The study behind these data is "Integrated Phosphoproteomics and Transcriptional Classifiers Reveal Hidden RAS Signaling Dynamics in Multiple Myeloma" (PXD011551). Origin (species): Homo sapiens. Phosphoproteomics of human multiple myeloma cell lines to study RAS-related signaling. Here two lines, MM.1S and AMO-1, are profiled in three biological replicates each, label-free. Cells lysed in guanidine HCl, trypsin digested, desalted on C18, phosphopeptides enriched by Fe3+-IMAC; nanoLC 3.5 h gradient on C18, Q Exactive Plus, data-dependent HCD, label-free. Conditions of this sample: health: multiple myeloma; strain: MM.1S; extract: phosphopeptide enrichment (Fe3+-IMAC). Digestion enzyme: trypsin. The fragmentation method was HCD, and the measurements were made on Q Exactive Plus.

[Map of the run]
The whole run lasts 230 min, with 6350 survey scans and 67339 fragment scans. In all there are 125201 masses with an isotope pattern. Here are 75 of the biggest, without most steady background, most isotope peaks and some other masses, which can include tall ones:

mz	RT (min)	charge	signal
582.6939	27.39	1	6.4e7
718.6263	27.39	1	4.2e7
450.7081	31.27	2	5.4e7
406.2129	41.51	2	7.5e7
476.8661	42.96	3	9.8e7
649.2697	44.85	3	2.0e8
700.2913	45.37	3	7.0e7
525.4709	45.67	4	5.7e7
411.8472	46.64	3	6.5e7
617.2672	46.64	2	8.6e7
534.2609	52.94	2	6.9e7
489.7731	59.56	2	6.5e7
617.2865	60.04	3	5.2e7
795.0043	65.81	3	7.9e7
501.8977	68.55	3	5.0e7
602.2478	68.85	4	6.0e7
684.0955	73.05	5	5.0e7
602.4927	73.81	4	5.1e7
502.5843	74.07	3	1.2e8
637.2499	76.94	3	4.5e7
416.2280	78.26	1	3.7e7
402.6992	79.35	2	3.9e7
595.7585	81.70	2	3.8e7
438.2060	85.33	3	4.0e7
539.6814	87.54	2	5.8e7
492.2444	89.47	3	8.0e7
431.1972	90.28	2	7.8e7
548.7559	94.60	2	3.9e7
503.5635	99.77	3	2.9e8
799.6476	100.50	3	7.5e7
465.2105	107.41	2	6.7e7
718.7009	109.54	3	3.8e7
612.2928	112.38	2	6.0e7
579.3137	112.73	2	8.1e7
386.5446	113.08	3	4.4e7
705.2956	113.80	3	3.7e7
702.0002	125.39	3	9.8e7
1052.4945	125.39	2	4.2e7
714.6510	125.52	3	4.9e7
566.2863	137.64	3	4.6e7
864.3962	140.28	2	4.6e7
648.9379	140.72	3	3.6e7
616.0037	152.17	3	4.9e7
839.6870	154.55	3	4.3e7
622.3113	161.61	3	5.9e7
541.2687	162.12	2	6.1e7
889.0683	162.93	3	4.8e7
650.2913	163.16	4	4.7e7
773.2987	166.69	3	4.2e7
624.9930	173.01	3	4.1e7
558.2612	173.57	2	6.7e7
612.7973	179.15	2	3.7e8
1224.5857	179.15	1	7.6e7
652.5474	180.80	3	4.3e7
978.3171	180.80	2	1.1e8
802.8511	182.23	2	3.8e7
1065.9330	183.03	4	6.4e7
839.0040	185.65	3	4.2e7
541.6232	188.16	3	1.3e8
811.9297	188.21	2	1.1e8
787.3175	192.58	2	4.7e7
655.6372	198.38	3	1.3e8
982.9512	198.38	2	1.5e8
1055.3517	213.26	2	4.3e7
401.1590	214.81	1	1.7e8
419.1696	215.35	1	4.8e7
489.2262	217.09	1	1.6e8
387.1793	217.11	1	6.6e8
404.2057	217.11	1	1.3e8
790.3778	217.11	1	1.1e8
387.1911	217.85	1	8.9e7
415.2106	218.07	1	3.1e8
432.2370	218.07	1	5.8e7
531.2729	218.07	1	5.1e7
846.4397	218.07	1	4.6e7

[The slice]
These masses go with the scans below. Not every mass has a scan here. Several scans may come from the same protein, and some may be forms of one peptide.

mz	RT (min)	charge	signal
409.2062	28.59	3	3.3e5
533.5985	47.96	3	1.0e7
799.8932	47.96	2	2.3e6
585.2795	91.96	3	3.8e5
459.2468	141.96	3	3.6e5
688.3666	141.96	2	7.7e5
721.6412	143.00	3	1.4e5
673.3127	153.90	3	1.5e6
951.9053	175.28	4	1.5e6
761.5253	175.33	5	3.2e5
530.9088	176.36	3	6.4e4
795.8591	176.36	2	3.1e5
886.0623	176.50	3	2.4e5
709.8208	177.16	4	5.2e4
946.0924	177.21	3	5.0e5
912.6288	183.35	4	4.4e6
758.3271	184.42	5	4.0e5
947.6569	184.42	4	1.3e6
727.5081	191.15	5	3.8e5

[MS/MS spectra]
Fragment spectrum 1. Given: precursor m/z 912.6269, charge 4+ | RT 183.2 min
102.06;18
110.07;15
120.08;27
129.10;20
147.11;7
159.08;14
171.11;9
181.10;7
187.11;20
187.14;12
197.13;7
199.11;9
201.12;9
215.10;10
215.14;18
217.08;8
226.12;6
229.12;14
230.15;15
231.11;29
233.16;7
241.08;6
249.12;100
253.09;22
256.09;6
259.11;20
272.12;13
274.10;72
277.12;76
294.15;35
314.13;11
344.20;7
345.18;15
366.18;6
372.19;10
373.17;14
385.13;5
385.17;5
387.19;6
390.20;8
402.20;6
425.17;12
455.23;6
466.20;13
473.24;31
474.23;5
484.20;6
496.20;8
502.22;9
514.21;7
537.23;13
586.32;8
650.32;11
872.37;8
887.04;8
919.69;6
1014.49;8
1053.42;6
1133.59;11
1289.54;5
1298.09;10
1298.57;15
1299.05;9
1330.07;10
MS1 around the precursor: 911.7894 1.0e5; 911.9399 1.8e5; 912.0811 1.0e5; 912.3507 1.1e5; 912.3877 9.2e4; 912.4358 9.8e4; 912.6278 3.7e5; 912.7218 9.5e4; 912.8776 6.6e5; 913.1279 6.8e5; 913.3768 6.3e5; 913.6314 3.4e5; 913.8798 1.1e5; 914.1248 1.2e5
Assigned peaks:
147.11: y1 +K
294.15: y2 +M[Oxidation]
466.20: y4 +GD
537.23: y5 +A
650.32: y6 +L
919.69: y23+++
277.12: b2 +EF
390.20: b3 +I
129.10: y1-H2O
230.15: y2-CH4SO
345.18: y3-CH4SO
402.20: y4-CH4SO
586.32: y6-CH4SO
872.37: y15-H3PO4++
1330.07: y23-H3PO4++
259.11: b2-H2O
372.19: b3-H2O
473.24: b4-H2O
102.06: a1
249.12: a2
159.08: TG internal
171.11: PT-CO internal
181.10: PT-H2O internal
187.11: DV-CO internal
187.14: IT-CO internal
197.13: IT-H2O internal
199.11: PT internal
201.12: VE-CO internal
215.10: DV internal
215.14: IT internal
217.08: TD internal
229.12: VE internal
256.09: TGD-H2O internal
272.12: GDV internal
274.10: TGD internal
314.13: PTD internal
373.17: TGDV internal
385.17: PTDA internal
387.19: EEK internal
514.21: PTDAE internal
110.07: immonium H
120.08: immonium F
Top hit: EFITGDVEPTDAESEWHS[Phospho]ENEEEEKLAGDM[Oxidation]K
Probability correct: 70%
Could also be: EFITGDVEPTDAES[Phospho]EWHSENEEEEKLAGDM[Oxidation]K (prob. 10%); EFITGDVEPT[Phospho]DAESEWHSENEEEEKLAGDM[Oxidation]K (prob. 5%)
Protein: Nucleosome assembly protein 1-like 4 (NAP1L4, Q99733)

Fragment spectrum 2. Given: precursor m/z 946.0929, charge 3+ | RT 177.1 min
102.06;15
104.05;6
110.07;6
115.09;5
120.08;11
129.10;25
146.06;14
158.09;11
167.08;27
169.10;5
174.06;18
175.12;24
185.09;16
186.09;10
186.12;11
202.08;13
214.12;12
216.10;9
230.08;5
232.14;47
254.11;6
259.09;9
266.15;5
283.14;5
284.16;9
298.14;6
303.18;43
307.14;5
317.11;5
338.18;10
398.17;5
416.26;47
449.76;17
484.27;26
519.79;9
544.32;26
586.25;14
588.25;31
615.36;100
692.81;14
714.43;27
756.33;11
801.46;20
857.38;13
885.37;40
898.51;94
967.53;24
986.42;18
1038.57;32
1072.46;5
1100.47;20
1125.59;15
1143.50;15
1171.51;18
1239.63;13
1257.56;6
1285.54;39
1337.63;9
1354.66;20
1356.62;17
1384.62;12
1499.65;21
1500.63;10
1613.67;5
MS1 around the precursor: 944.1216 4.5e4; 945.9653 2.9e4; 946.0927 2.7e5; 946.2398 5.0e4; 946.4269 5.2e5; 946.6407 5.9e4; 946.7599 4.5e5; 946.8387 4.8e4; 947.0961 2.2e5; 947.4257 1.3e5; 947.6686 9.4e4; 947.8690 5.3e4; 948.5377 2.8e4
Assigned peaks:
175.12: y1 +R
232.14: y2 +G
303.18: y3 +A
416.26: y4 +L
544.32: y5 +Q
615.36: y6 +A
714.43: y7 +V
801.46: y8 +S
898.51: y9 +P
449.76: y9++
1337.63: y13
174.06: b1 +[Acetyl]-M
588.25: b4 +EER
756.33: b6 +PA
885.37: b7 +E
986.42: b8 +T
1100.47: b9 +N
1171.51: b10 +A
586.25: b10++
1285.54: b11 +N
1384.62: b12 +V
692.81: b12++
1499.65: b13 +D
1613.67: b14 +N
158.09: y1-NH3
967.53: y10-H3PO4
484.27: y10-H3PO4++
1038.57: y11-H3PO4
519.79: y11-H3PO4++
1125.59: y12-H3PO4
146.06: a1
1143.50: a10
1356.62: a12
167.08: PS-H2O internal
169.10: PA internal
185.09: PS internal
186.09: NA internal
186.12: NV-CO internal
202.08: NS internal
214.12: NV internal
216.10: TN internal
230.08: DN internal
259.09: EE internal
266.15: PSV-H2O internal
284.16: PSV internal
298.14: PAE internal
317.11: DNS internal
102.06: immonium E
104.05: immonium M
Top hit: [Acetyl]-MEERPAETNANVDNSAS[Phospho]PSVAQLAGR
Probability correct: 99%
Protein: CapZ-interacting protein (RCSD1, Q6JBY9)

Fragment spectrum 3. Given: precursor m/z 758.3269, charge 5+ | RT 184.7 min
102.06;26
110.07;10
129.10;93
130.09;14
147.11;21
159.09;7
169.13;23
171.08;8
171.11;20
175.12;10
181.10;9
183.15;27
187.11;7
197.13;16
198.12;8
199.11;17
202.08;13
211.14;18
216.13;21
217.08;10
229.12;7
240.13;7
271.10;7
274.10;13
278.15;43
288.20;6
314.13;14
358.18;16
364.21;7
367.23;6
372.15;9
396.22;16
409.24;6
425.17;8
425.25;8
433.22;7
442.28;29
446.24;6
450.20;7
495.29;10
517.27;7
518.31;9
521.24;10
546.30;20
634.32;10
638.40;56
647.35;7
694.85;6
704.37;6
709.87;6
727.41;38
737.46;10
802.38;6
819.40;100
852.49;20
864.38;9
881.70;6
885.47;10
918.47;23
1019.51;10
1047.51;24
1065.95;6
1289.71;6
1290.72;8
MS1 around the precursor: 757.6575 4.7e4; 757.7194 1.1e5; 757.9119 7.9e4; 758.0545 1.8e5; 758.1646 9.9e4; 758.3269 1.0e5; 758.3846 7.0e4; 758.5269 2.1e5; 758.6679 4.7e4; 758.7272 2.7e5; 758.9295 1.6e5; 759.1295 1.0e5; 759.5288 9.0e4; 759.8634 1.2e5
Assigned peaks:
147.11: y1 +K
278.15: y2 +M
450.20: y4 +GD
521.24: y5 +A
634.32: y6 +L
433.22: b3 +REF
546.30: b4 +I
647.35: b5 +T
704.37: b6 +G
819.40: b7 +D
918.47: b8 +V
1047.51: b9 +E
129.10: y1-H2O
130.09: y1-NH3
864.38: y15-H3PO4++
802.38: b7-NH3
518.31: a4
1019.51: a9
274.10: TGD internal
314.13: PTD internal
102.06: immonium E
110.07: immonium H
159.09: immonium W
Top hit: REFITGDVEPTDAESEWHS[Phospho]ENEEEEKLAGDMK
Probability correct: 65%
Could also be: REFITGDVEPTDAES[Phospho]EWHSENEEEEKLAGDMK (prob. 15%); REFITGDVEPT[Phospho]DAESEWHSENEEEEKLAGDMK (prob. 10%)
Protein: Nucleosome assembly protein 1-like 4 (NAP1L4, Q99733)

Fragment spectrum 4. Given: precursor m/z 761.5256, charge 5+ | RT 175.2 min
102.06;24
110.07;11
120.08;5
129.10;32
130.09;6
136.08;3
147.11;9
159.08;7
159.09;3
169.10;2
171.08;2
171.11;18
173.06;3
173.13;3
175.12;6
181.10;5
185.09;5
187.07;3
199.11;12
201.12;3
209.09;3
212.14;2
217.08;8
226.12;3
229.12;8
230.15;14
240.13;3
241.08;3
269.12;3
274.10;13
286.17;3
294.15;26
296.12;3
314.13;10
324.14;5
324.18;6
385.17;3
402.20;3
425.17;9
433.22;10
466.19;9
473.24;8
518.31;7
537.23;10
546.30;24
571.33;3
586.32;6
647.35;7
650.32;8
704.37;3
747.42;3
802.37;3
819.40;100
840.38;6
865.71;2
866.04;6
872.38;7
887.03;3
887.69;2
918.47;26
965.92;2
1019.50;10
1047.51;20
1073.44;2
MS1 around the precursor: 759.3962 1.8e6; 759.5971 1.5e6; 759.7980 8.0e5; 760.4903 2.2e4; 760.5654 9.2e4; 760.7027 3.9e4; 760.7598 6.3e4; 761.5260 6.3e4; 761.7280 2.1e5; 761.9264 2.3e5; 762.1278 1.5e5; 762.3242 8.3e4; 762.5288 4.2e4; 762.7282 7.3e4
Assigned peaks:
147.11: y1 +K
294.15: y2 +M[Oxidation]
466.19: y4 +GD
537.23: y5 +A
269.12: y5++
650.32: y6 +L
433.22: b3 +REF
546.30: b4 +I
647.35: b5 +T
324.18: b5++
704.37: b6 +G
819.40: b7 +D
918.47: b8 +V
1047.51: b9 +E
129.10: y1-H2O
130.09: y1-NH3
230.15: y2-CH4SO
402.20: y4-CH4SO
473.24: y5-CH4SO
586.32: y6-CH4SO
872.38: y15-H3PO4++
802.37: b7-NH3
518.31: a4
159.08: TG internal
171.11: PT-CO internal
173.06: GD internal
181.10: PT-H2O internal
187.07: DA internal
199.11: PT internal
201.12: VE-CO internal
217.08: TD internal
229.12: VE internal
274.10: TGD internal
296.12: PTD-H2O internal
314.13: PTD internal
324.14: WH internal
385.17: PTDA internal
102.06: immonium E
110.07: immonium H
120.08: immonium F
159.09: immonium W
Top hit: REFITGDVEPTDAESEWHS[Phospho]ENEEEEKLAGDM[Oxidation]K
Probability correct: 80%
Could also be: REFITGDVEPTDAES[Phospho]EWHSENEEEEKLAGDM[Oxidation]K (prob. 5%)
Protein: Nucleosome assembly protein 1-like 4 (NAP1L4, Q99733)

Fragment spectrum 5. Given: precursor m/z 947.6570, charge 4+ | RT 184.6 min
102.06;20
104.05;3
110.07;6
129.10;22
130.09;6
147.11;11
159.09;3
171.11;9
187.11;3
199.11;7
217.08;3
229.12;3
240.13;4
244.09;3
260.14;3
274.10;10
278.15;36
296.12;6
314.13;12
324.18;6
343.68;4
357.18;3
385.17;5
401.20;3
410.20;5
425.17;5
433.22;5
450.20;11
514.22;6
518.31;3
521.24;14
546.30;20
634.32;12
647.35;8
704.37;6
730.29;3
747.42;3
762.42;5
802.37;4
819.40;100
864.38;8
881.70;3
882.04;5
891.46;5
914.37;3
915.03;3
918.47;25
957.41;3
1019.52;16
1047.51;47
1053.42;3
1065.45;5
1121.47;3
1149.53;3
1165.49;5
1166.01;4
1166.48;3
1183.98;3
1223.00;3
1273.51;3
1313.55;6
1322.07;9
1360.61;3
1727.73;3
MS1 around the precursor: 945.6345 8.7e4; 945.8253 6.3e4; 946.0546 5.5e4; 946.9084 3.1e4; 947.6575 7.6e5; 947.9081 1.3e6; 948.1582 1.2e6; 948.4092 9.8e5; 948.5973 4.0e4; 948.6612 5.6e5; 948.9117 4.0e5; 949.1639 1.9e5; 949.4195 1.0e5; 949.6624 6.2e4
Assigned peaks:
147.11: y1 +K
278.15: y2 +M
450.20: y4 +GD
521.24: y5 +A
634.32: y6 +L
762.42: y7 +K
891.46: y8 +E
914.37: y23+++
433.22: b3 +REF
546.30: b4 +I
647.35: b5 +T
324.18: b5++
704.37: b6 +G
819.40: b7 +D
410.20: b7++
918.47: b8 +V
1047.51: b9 +E
129.10: y1-H2O
130.09: y1-NH3
260.14: y2-H2O
864.38: y15-H3PO4++
957.41: y16-H3PO4++
1065.45: y18-H3PO4++
1165.49: y20-H3PO4++
1223.00: y21-H3PO4++
1322.07: y23-H3PO4++
343.68: b6-H2O++
802.37: b7-NH3
401.20: b7-H2O++
518.31: a4
1019.52: a9
171.11: PT-CO internal
199.11: PT internal
217.08: TD internal
229.12: VE internal
244.09: EN internal
274.10: TGD internal
296.12: PTD-H2O internal
314.13: PTD internal
357.18: LAGD internal
385.17: PTDA internal
102.06: immonium E
104.05: immonium M
110.07: immonium H
159.09: immonium W
Top hit: REFITGDVEPTDAESEWHS[Phospho]ENEEEEKLAGDMK
Probability correct: 98%
Protein: Nucleosome assembly protein 1-like 4 (NAP1L4, Q99733)

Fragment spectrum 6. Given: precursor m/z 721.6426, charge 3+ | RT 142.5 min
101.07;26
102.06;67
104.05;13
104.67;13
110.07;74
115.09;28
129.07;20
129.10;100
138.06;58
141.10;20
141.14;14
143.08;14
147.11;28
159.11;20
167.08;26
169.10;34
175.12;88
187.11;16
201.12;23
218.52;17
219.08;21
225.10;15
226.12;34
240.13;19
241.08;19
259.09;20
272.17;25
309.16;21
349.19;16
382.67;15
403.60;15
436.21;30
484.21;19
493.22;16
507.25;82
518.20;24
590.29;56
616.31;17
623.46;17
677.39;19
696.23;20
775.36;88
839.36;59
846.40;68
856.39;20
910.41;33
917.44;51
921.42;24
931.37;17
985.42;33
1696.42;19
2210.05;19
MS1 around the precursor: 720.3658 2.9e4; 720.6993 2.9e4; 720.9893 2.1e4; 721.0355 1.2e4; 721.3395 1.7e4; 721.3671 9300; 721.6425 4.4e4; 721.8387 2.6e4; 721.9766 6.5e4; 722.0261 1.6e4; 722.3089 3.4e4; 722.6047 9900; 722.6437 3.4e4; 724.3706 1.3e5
Assigned peaks:
175.12: y1 +R
349.19: y3 +SS
436.21: y4 +S
507.25: y5 +A
839.36: y8 +GQM[Oxidation]
910.41: y9 +A
219.08: b2 +AM[Oxidation]
590.29: y6-CH4SO
382.67: y7-H2O++
775.36: y8-CH4SO
846.40: y9-CH4SO
917.44: y10-CH4SO
856.39: b8-H3PO4
985.42: b9-H3PO4
101.07: immonium Q
102.06: immonium E
104.05: immonium M
Top hit: AM[Oxidation]TLS[Phospho]PQEEVAAGQM[Oxidation]ASSSR
Probability correct: 80%
Could also be: AM[Oxidation]T[Phospho]LSPQEEVAAGQM[Oxidation]ASSSR (prob. 10%)
Protein: Transforming acidic coiled-coil-containing protein 3 (TACC3, Q9Y6A5)

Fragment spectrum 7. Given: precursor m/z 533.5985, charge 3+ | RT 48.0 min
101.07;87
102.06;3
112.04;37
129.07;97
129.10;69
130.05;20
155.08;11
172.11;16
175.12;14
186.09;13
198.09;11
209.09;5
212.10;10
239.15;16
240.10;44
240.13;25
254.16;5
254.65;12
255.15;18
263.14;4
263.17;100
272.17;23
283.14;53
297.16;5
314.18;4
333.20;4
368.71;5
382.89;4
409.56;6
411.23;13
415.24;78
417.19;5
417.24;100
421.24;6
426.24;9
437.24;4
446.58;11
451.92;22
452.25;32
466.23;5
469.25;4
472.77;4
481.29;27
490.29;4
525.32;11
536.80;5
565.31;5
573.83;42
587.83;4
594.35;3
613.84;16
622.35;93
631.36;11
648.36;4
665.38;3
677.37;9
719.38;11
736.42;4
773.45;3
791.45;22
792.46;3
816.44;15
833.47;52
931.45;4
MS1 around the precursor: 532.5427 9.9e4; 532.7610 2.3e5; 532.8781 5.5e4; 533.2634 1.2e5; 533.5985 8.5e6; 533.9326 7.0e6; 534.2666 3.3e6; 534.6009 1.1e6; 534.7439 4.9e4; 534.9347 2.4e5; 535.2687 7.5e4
Assigned peaks:
175.12: y1 +R
272.17: y2 +P
525.32: y4 +PR
263.17: y4++
931.45: y8
466.23: y8++
130.05: b1 +[Acetyl]-S
254.16: y2-H2O
255.15: y2-NH3
254.65: y4-NH3++
594.35: y5-H3PO4
665.38: y6-H3PO4
333.20: y6-H3PO4++
736.42: y7-H3PO4
368.71: y7-H3PO4++
833.47: y8-H3PO4
417.24: y8-H3PO4++
481.29: y9-H3PO4++
573.83: y11-H3PO4++
622.35: y12-H3PO4++
240.10: b2-H2O
102.06: a1
155.08: PG internal
186.09: GQ internal
240.13: PAA internal
283.14: QPG internal
314.18: GQK internal
411.23: PGQK internal
101.07: immonium Q
Top hit: [Acetyl]-SQPGQKPAAS[Phospho]PRPR
Probability correct: 99%
Protein: Isoform 5 of Calpastatin (CAST, P20810-5)

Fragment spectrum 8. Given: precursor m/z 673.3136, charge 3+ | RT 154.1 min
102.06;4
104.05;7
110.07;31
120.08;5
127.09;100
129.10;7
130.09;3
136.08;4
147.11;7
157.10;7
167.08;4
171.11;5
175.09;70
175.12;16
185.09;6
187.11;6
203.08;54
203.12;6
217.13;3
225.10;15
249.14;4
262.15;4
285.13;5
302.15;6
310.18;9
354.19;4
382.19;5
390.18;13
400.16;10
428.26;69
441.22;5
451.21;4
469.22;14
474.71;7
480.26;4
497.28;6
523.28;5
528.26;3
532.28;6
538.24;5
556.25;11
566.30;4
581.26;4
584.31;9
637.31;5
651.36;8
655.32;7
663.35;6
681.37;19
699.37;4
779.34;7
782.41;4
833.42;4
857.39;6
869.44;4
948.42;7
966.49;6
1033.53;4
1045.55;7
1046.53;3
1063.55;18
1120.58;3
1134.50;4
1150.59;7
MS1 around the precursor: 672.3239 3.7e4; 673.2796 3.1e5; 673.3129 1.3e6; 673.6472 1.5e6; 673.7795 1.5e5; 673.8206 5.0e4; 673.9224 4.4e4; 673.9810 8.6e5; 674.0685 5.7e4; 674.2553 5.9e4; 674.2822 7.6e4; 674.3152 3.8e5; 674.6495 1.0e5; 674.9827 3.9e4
Assigned peaks:
175.12: y1 +R
428.26: y4 +PGV
390.18: y7++ +PSS[Phospho]
581.26: y11++
203.08: b2 +AM
302.15: b3 +V
857.39: b8
497.28: y5-H3PO4
249.14: y5-H3PO4++
584.31: y6-H3PO4
681.37: y7-H3PO4
782.41: y8-H3PO4
966.49: y10-H3PO4
1063.55: y11-H3PO4
532.28: y11-H3PO4++
175.09: a2
129.10: GV-CO internal
157.10: GV internal
167.08: SP-H2O internal
185.09: SP internal
187.11: VS internal
225.10: HS internal
285.13: FH internal
382.19: PFH internal
469.22: SPFH internal
104.05: immonium M
110.07: immonium H
120.08: immonium F
Top hit: AMVSPFHSPPSTPSS[Phospho]PGVR
Probability correct: 95%
Protein: CapZ-interacting protein (RCSD1, Q6JBY9)

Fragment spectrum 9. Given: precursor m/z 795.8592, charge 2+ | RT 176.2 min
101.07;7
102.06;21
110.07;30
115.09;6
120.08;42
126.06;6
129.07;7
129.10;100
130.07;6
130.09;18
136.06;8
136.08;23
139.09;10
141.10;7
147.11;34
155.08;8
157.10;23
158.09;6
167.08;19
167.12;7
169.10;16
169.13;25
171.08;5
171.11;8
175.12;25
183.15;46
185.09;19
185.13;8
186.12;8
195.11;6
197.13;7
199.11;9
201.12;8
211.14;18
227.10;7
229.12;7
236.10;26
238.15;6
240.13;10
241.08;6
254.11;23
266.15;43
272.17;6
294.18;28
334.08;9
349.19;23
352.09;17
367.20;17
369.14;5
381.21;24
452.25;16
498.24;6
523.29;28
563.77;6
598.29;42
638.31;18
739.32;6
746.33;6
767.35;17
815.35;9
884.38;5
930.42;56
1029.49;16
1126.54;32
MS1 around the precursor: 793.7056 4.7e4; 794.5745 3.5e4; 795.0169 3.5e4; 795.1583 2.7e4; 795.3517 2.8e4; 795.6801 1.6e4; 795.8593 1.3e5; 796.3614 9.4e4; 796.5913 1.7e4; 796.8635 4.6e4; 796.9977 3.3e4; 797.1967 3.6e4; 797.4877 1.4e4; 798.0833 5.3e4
Assigned peaks:
147.11: y1 +K
294.18: y2 +F
381.21: y3 +S
452.25: y4 +A
523.29: y5 +A
638.31: y6 +D
767.35: y7 +E
930.42: y8 +Y
1029.49: y9 +V
1126.54: y10 +P
563.77: y10++
739.32: y13++ +PSS[Phospho]
211.14: b2 +LP
129.10: y1-H2O
130.09: y1-NH3
598.29: y11-H3PO4++
367.20: b4-H3PO4
183.15: a2
157.10: PS-CO internal
167.08: PS-H2O internal
169.13: PV-CO internal
185.09: PS internal
197.13: PV internal
334.08: PSS[Phospho]-H2O internal
352.09: PSS[Phospho] internal
102.06: immonium E
120.08: immonium F
136.08: immonium Y
Top hit: LPSS[Phospho]PVYEDAASFK
Probability correct: 90%
Could also be: LPS[Phospho]SPVYEDAASFK (prob. 10%)
Protein: Src substrate cortactin (CTTN, Q14247)

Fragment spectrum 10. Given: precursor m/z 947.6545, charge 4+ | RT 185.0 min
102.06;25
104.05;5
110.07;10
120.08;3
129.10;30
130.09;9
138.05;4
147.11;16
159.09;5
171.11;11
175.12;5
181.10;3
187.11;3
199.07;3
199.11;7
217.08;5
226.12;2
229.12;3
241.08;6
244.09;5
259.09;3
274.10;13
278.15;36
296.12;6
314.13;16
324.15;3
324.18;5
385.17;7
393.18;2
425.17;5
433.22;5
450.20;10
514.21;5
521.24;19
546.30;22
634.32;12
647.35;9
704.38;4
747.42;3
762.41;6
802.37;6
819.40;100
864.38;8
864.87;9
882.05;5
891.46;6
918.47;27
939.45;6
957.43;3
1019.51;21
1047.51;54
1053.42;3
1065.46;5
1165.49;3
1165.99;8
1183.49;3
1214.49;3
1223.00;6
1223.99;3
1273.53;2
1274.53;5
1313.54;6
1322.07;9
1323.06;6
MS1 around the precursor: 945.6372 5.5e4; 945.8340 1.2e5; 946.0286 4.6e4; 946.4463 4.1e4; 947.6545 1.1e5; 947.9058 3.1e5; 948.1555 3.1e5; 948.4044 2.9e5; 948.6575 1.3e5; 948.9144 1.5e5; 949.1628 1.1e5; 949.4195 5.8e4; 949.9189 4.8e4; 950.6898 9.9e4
The same precursor as scan 5 and at about the same time. The peaks in common include scan 5's b9, y1, y2, y4, y5, y6, y7 and y8.
Assigned peaks:
147.11: y1 +K
278.15: y2 +M
393.18: y3 +D
450.20: y4 +G
521.24: y5 +A
634.32: y6 +L
762.41: y7 +K
891.46: y8 +E
1214.49: y20++
433.22: b3 +REF
546.30: b4 +I
647.35: b5 +T
324.18: b5++
704.38: b6 +G
819.40: b7 +D
918.47: b8 +V
1047.51: b9 +E
129.10: y1-H2O
130.09: y1-NH3
864.38: y15-H3PO4++
957.43: y16-H3PO4++
1065.46: y18-H3PO4++
1165.49: y20-H3PO4++
1223.00: y21-H3PO4++
1273.53: y22-H3PO4++
1313.54: y22-H2O++
1322.07: y23-H3PO4++
802.37: b7-NH3
1019.51: a9
171.11: PT-CO internal
181.10: PT-H2O internal
199.07: TD-H2O internal
199.11: PT internal
217.08: TD internal
229.12: VE internal
241.08: EE-H2O internal
244.09: EN internal
259.09: EE internal
274.10: TGD internal
296.12: PTD-H2O internal
314.13: PTD internal
324.15: WH internal
385.17: PTDA internal
514.21: PTDAE internal
102.06: immonium E
104.05: immonium M
110.07: immonium H
120.08: immonium F
159.09: immonium W
1165.99: y20-H3PO4++ 13C
Top hit: REFITGDVEPTDAESEWHS[Phospho]ENEEEEKLAGDMK
Probability correct: 95%
Protein: Nucleosome assembly protein 1-like 4 (NAP1L4, Q99733)

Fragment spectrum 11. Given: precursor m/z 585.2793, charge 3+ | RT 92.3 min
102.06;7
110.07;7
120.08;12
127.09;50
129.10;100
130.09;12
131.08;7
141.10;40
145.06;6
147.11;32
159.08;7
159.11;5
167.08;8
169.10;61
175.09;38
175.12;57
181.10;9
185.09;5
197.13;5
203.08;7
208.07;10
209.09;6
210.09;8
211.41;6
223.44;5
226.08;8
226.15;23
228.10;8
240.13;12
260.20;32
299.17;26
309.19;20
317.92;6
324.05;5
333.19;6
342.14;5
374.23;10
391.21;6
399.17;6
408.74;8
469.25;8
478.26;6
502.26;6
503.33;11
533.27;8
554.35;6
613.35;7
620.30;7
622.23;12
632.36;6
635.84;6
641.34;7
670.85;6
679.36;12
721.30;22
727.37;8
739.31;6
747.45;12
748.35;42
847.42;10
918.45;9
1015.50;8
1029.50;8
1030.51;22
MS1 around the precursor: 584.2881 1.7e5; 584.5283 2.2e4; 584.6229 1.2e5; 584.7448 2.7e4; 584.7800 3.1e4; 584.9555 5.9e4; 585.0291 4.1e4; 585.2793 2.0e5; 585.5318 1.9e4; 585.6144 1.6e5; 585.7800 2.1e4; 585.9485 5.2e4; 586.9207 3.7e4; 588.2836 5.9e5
Assigned peaks:
175.12: y1 +R
333.19: y3 +GT
533.27: y5 +AE
620.30: y6 +S
748.35: y8 +GA
847.42: y9 +V
918.45: y10 +A
1015.50: y11 +P
739.31: b7
622.23: b6-H2O
641.34: b7-H3PO4
721.30: b7-H2O
299.17: AVGA internal
102.06: immonium E
Top hit: RASS[Phospho]ASVPAVGASAEGTR
Probability correct: 45%
Could also be: RAS[Phospho]SASVPAVGASAEGTR (prob. 40%); RASSAS[Phospho]VPAVGASAEGTR (prob. 5%)
Protein: Pantothenate kinase 2, mitochondrial (PANK2, Q9BZ23)

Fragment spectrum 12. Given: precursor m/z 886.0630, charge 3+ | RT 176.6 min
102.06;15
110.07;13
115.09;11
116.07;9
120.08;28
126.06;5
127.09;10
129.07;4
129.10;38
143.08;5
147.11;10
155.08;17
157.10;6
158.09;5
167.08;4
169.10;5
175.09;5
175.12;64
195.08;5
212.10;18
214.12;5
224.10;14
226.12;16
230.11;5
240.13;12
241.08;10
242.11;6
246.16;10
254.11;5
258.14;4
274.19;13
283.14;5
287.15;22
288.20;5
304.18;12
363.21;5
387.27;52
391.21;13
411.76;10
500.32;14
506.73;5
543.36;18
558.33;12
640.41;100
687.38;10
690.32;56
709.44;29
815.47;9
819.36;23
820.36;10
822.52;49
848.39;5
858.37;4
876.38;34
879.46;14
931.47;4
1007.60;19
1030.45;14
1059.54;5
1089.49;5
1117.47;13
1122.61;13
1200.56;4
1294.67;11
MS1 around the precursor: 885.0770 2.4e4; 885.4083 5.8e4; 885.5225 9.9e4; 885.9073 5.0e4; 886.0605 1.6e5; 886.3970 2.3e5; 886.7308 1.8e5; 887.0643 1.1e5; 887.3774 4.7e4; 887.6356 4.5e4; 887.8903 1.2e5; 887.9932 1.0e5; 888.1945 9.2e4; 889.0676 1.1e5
Assigned peaks:
175.12: y1 +R
274.19: y2 +V
387.27: y3 +L
543.36: y5 +GV
640.41: y6 +P
304.18: b2 +FR
391.21: b3 +S
690.32: b6 +PSD
819.36: b7 +E
876.38: b8 +G
1030.45: b10 +PG
158.09: y1-NH3
709.44: y7-H3PO4
822.52: y8-H3PO4
411.76: y8-H3PO4++
1007.60: y10-H3PO4
1294.67: y13-H3PO4
287.15: b2-NH3
858.37: b8-H2O
506.73: b10-H2O++
363.21: a3
848.39: a8
127.09: GP-CO internal
129.10: GV-CO internal
155.08: GP internal
157.10: GV internal
212.10: GPG internal
224.10: PGS-H2O internal
242.11: PGS internal
102.06: immonium E
120.08: immonium F
Top hit: FRSPSDEGPGSM[Oxidation]GDDGQLS[Phospho]PGVLVR
Probability correct: 99%
Protein: Mitogen-activated protein kinase kinase kinase kinase 1 (MAP4K1, Q92918)

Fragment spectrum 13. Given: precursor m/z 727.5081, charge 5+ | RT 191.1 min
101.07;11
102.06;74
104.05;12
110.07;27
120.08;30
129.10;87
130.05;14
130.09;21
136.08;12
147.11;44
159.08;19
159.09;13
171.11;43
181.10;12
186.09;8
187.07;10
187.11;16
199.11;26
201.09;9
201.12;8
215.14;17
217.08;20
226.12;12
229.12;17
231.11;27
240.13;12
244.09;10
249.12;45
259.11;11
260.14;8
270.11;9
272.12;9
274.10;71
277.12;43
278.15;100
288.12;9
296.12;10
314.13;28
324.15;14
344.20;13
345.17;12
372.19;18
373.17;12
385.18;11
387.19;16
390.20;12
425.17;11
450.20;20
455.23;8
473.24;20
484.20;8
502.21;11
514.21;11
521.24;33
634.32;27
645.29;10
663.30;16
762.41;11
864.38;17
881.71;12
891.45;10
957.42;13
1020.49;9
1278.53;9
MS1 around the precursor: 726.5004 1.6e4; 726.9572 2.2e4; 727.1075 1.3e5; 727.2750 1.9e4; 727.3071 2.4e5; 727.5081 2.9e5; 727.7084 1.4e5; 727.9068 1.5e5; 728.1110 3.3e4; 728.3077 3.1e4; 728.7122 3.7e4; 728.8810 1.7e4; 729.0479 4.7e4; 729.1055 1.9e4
Assigned peaks:
147.11: y1 +K
278.15: y2 +M
450.20: y4 +GD
521.24: y5 +A
634.32: y6 +L
1020.49: y9 +EEK
277.12: b2 +EF
390.20: b3 +I
663.30: b6 +TGD
129.10: y1-H2O
130.09: y1-NH3
260.14: y2-H2O
864.38: y15-H3PO4++
957.42: y16-H3PO4++
259.11: b2-H2O
372.19: b3-H2O
473.24: b4-H2O
645.29: b6-H2O
102.06: a1
249.12: a2
159.08: TG internal
171.11: PT-CO internal
181.10: PT-H2O internal
187.07: DA internal
199.11: PT internal
201.09: AE internal
201.12: VE-CO internal
215.14: IT internal
217.08: TD internal
229.12: VE internal
244.09: EN internal
270.11: TDA-H2O internal
272.12: GDV internal
274.10: TGD internal
288.12: TDA internal
296.12: PTD-H2O internal
314.13: PTD internal
324.15: WH internal
373.17: TGDV internal
387.19: EEK internal
514.21: PTDAE internal
104.05: immonium M
110.07: immonium H
120.08: immonium F
159.09: immonium W
Top hit: EFITGDVEPTDAESEWHS[Phospho]ENEEEEKLAGDMK with an M+2 precursor
Probability correct: 85%
Protein: Nucleosome assembly protein 1-like 4 (NAP1L4, Q99733)

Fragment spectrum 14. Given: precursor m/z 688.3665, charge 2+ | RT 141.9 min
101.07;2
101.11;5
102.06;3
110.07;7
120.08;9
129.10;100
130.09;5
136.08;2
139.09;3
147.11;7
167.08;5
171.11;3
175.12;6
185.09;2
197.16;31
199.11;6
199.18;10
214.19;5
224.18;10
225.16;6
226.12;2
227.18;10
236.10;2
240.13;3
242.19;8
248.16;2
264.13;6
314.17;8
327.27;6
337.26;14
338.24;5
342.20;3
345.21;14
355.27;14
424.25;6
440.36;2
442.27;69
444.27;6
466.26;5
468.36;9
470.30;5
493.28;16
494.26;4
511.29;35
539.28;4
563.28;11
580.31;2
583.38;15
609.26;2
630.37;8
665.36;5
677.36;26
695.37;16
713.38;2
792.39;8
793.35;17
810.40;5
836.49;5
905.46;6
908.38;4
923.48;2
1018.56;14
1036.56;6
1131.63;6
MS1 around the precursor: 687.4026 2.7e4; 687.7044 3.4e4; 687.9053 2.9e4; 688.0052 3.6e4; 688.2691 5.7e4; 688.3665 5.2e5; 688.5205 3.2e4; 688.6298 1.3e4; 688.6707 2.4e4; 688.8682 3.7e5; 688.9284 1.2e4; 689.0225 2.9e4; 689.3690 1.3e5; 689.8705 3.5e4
Assigned peaks:
147.11: y1 +K
248.16: y2 +T
345.21: y3 +P
442.27: y4 +P
609.26: y5 +S[Phospho]
793.35: y7 +PS
242.19: b2 +KL
355.27: b3 +L
468.36: b4 +L
583.38: b5 +D
129.10: y1-H2O
130.09: y1-NH3
424.25: y4-H2O
511.29: y5-H3PO4
695.37: y7-H3PO4
810.40: y8-H3PO4
923.48: y9-H3PO4
224.18: b2-H2O
225.16: b2-NH3
337.26: b3-H2O
338.24: b3-NH3
836.49: b8-H3PO4
1131.63: b11-H3PO4
101.11: a1
214.19: a2
327.27: a3
440.36: a4
167.08: PS-H2O internal
171.11: PT-CO internal
185.09: PS internal
199.11: PT internal
199.18: LL-CO internal
227.18: LL internal
342.20: LLD internal
Top hit: KLLLDPSS[Phospho]PPTK
Probability correct: 98%
Protein: Ragulator complex protein LAMTOR1 (LAMTOR1, Q6IAA8)

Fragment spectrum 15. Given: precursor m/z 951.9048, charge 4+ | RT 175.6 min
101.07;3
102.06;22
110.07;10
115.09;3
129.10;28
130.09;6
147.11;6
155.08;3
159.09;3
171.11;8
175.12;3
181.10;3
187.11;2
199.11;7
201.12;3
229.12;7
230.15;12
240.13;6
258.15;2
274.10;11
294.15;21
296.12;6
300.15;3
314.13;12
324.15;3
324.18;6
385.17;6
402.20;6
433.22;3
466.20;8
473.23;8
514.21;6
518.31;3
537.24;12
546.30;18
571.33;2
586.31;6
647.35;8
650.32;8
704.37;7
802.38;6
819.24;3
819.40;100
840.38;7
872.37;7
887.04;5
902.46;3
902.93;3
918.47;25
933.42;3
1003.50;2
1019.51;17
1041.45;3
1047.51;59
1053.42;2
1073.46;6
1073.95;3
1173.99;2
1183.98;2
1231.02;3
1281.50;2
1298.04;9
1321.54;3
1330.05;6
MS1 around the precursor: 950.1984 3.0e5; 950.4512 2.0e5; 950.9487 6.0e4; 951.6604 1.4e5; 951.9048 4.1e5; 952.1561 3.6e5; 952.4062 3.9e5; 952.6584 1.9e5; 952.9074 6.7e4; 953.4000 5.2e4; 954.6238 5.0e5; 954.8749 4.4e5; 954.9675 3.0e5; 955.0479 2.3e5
Assigned peaks:
147.11: y1 +K
294.15: y2 +M[Oxidation]
466.20: y4 +GD
537.24: y5 +A
650.32: y6 +L
433.22: b3 +REF
546.30: b4 +I
647.35: b5 +T
324.18: b5++
704.37: b6 +G
819.40: b7 +D
918.47: b8 +V
1047.51: b9 +E
129.10: y1-H2O
130.09: y1-NH3
230.15: y2-CH4SO
402.20: y4-CH4SO
473.23: y5-CH4SO
872.37: y15-H3PO4++
1073.46: y18-H3PO4++
1330.05: y23-H3PO4++
802.38: b7-NH3
518.31: a4
1019.51: a9
171.11: PT-CO internal
181.10: PT-H2O internal
199.11: PT internal
201.12: VE-CO internal
229.12: VE internal
240.13: EK-H2O internal
258.15: EK internal
274.10: TGD internal
296.12: PTD-H2O internal
314.13: PTD internal
324.15: WH internal
385.17: PTDA internal
514.21: PTDAE internal
102.06: immonium E
110.07: immonium H
159.09: immonium W
Top hit: REFITGDVEPTDAESEWHS[Phospho]ENEEEEKLAGDM[Oxidation]K with an M+1 precursor
Probability correct: 75%
Could also be: REFITGDVEPTDAES[Phospho]EWHSENEEEEKLAGDM[Oxidation]K with an M+1 precursor (prob. 15%)
Protein: Nucleosome assembly protein 1-like 4 (NAP1L4, Q99733)

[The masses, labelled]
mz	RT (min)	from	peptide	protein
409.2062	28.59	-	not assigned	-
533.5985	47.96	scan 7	[Acetyl]-SQPGQKPAAS[Phospho]PRPR	CAST
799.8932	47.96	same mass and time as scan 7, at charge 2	[Acetyl]-SQPGQKPAAS[Phospho]PRPR	CAST
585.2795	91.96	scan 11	RASS[Phospho]ASVPAVGASAEGTR (site uncertain)	PANK2
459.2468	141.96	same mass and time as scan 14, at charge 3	KLLLDPSS[Phospho]PPTK	LAMTOR1
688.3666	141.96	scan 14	KLLLDPSS[Phospho]PPTK	LAMTOR1
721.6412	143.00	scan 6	AM[Oxidation]TLS[Phospho]PQEEVAAGQM[Oxidation]ASSSR (site uncertain)	TACC3
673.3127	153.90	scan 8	AMVSPFHSPPSTPSS[Phospho]PGVR	RCSD1
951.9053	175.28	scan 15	REFITGDVEPTDAESEWHS[Phospho]ENEEEEKLAGDM[Oxidation]K with an M+1 precursor (site uncertain)	NAP1L4
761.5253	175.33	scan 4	REFITGDVEPTDAESEWHS[Phospho]ENEEEEKLAGDM[Oxidation]K (site uncertain)	NAP1L4
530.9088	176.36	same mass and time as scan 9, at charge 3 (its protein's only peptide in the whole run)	LPSS[Phospho]PVYEDAASFK (site uncertain)	CTTN (rests on one peptide)
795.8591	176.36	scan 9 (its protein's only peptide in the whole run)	LPSS[Phospho]PVYEDAASFK (site uncertain)	CTTN (rests on one peptide)
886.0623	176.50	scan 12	FRSPSDEGPGSM[Oxidation]GDDGQLS[Phospho]PGVLVR	MAP4K1
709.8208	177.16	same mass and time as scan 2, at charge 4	[Acetyl]-MEERPAETNANVDNSAS[Phospho]PSVAQLAGR	RCSD1
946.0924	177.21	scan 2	[Acetyl]-MEERPAETNANVDNSAS[Phospho]PSVAQLAGR	RCSD1
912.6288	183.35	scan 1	EFITGDVEPTDAESEWHS[Phospho]ENEEEEKLAGDM[Oxidation]K (site uncertain)	NAP1L4
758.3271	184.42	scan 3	REFITGDVEPTDAESEWHS[Phospho]ENEEEEKLAGDMK (site uncertain)	NAP1L4
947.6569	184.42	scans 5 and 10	REFITGDVEPTDAESEWHS[Phospho]ENEEEEKLAGDMK	NAP1L4
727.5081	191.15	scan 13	EFITGDVEPTDAESEWHS[Phospho]ENEEEEKLAGDMK with an M+2 precursor	NAP1L4

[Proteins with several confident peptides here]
- Scans 1, 3, 4, 5, 10, 13 and 15: 2 peptides of Nucleosome assembly protein 1-like 4 (NAP1L4, Q99733). These scans cover residues 107-138 of its 375 residues.
- Scans 2 and 8: 2 peptides of CapZ-interacting protein (RCSD1, Q6JBY9). These scans cover residues 1-26 and 113-131 of its 416 residues.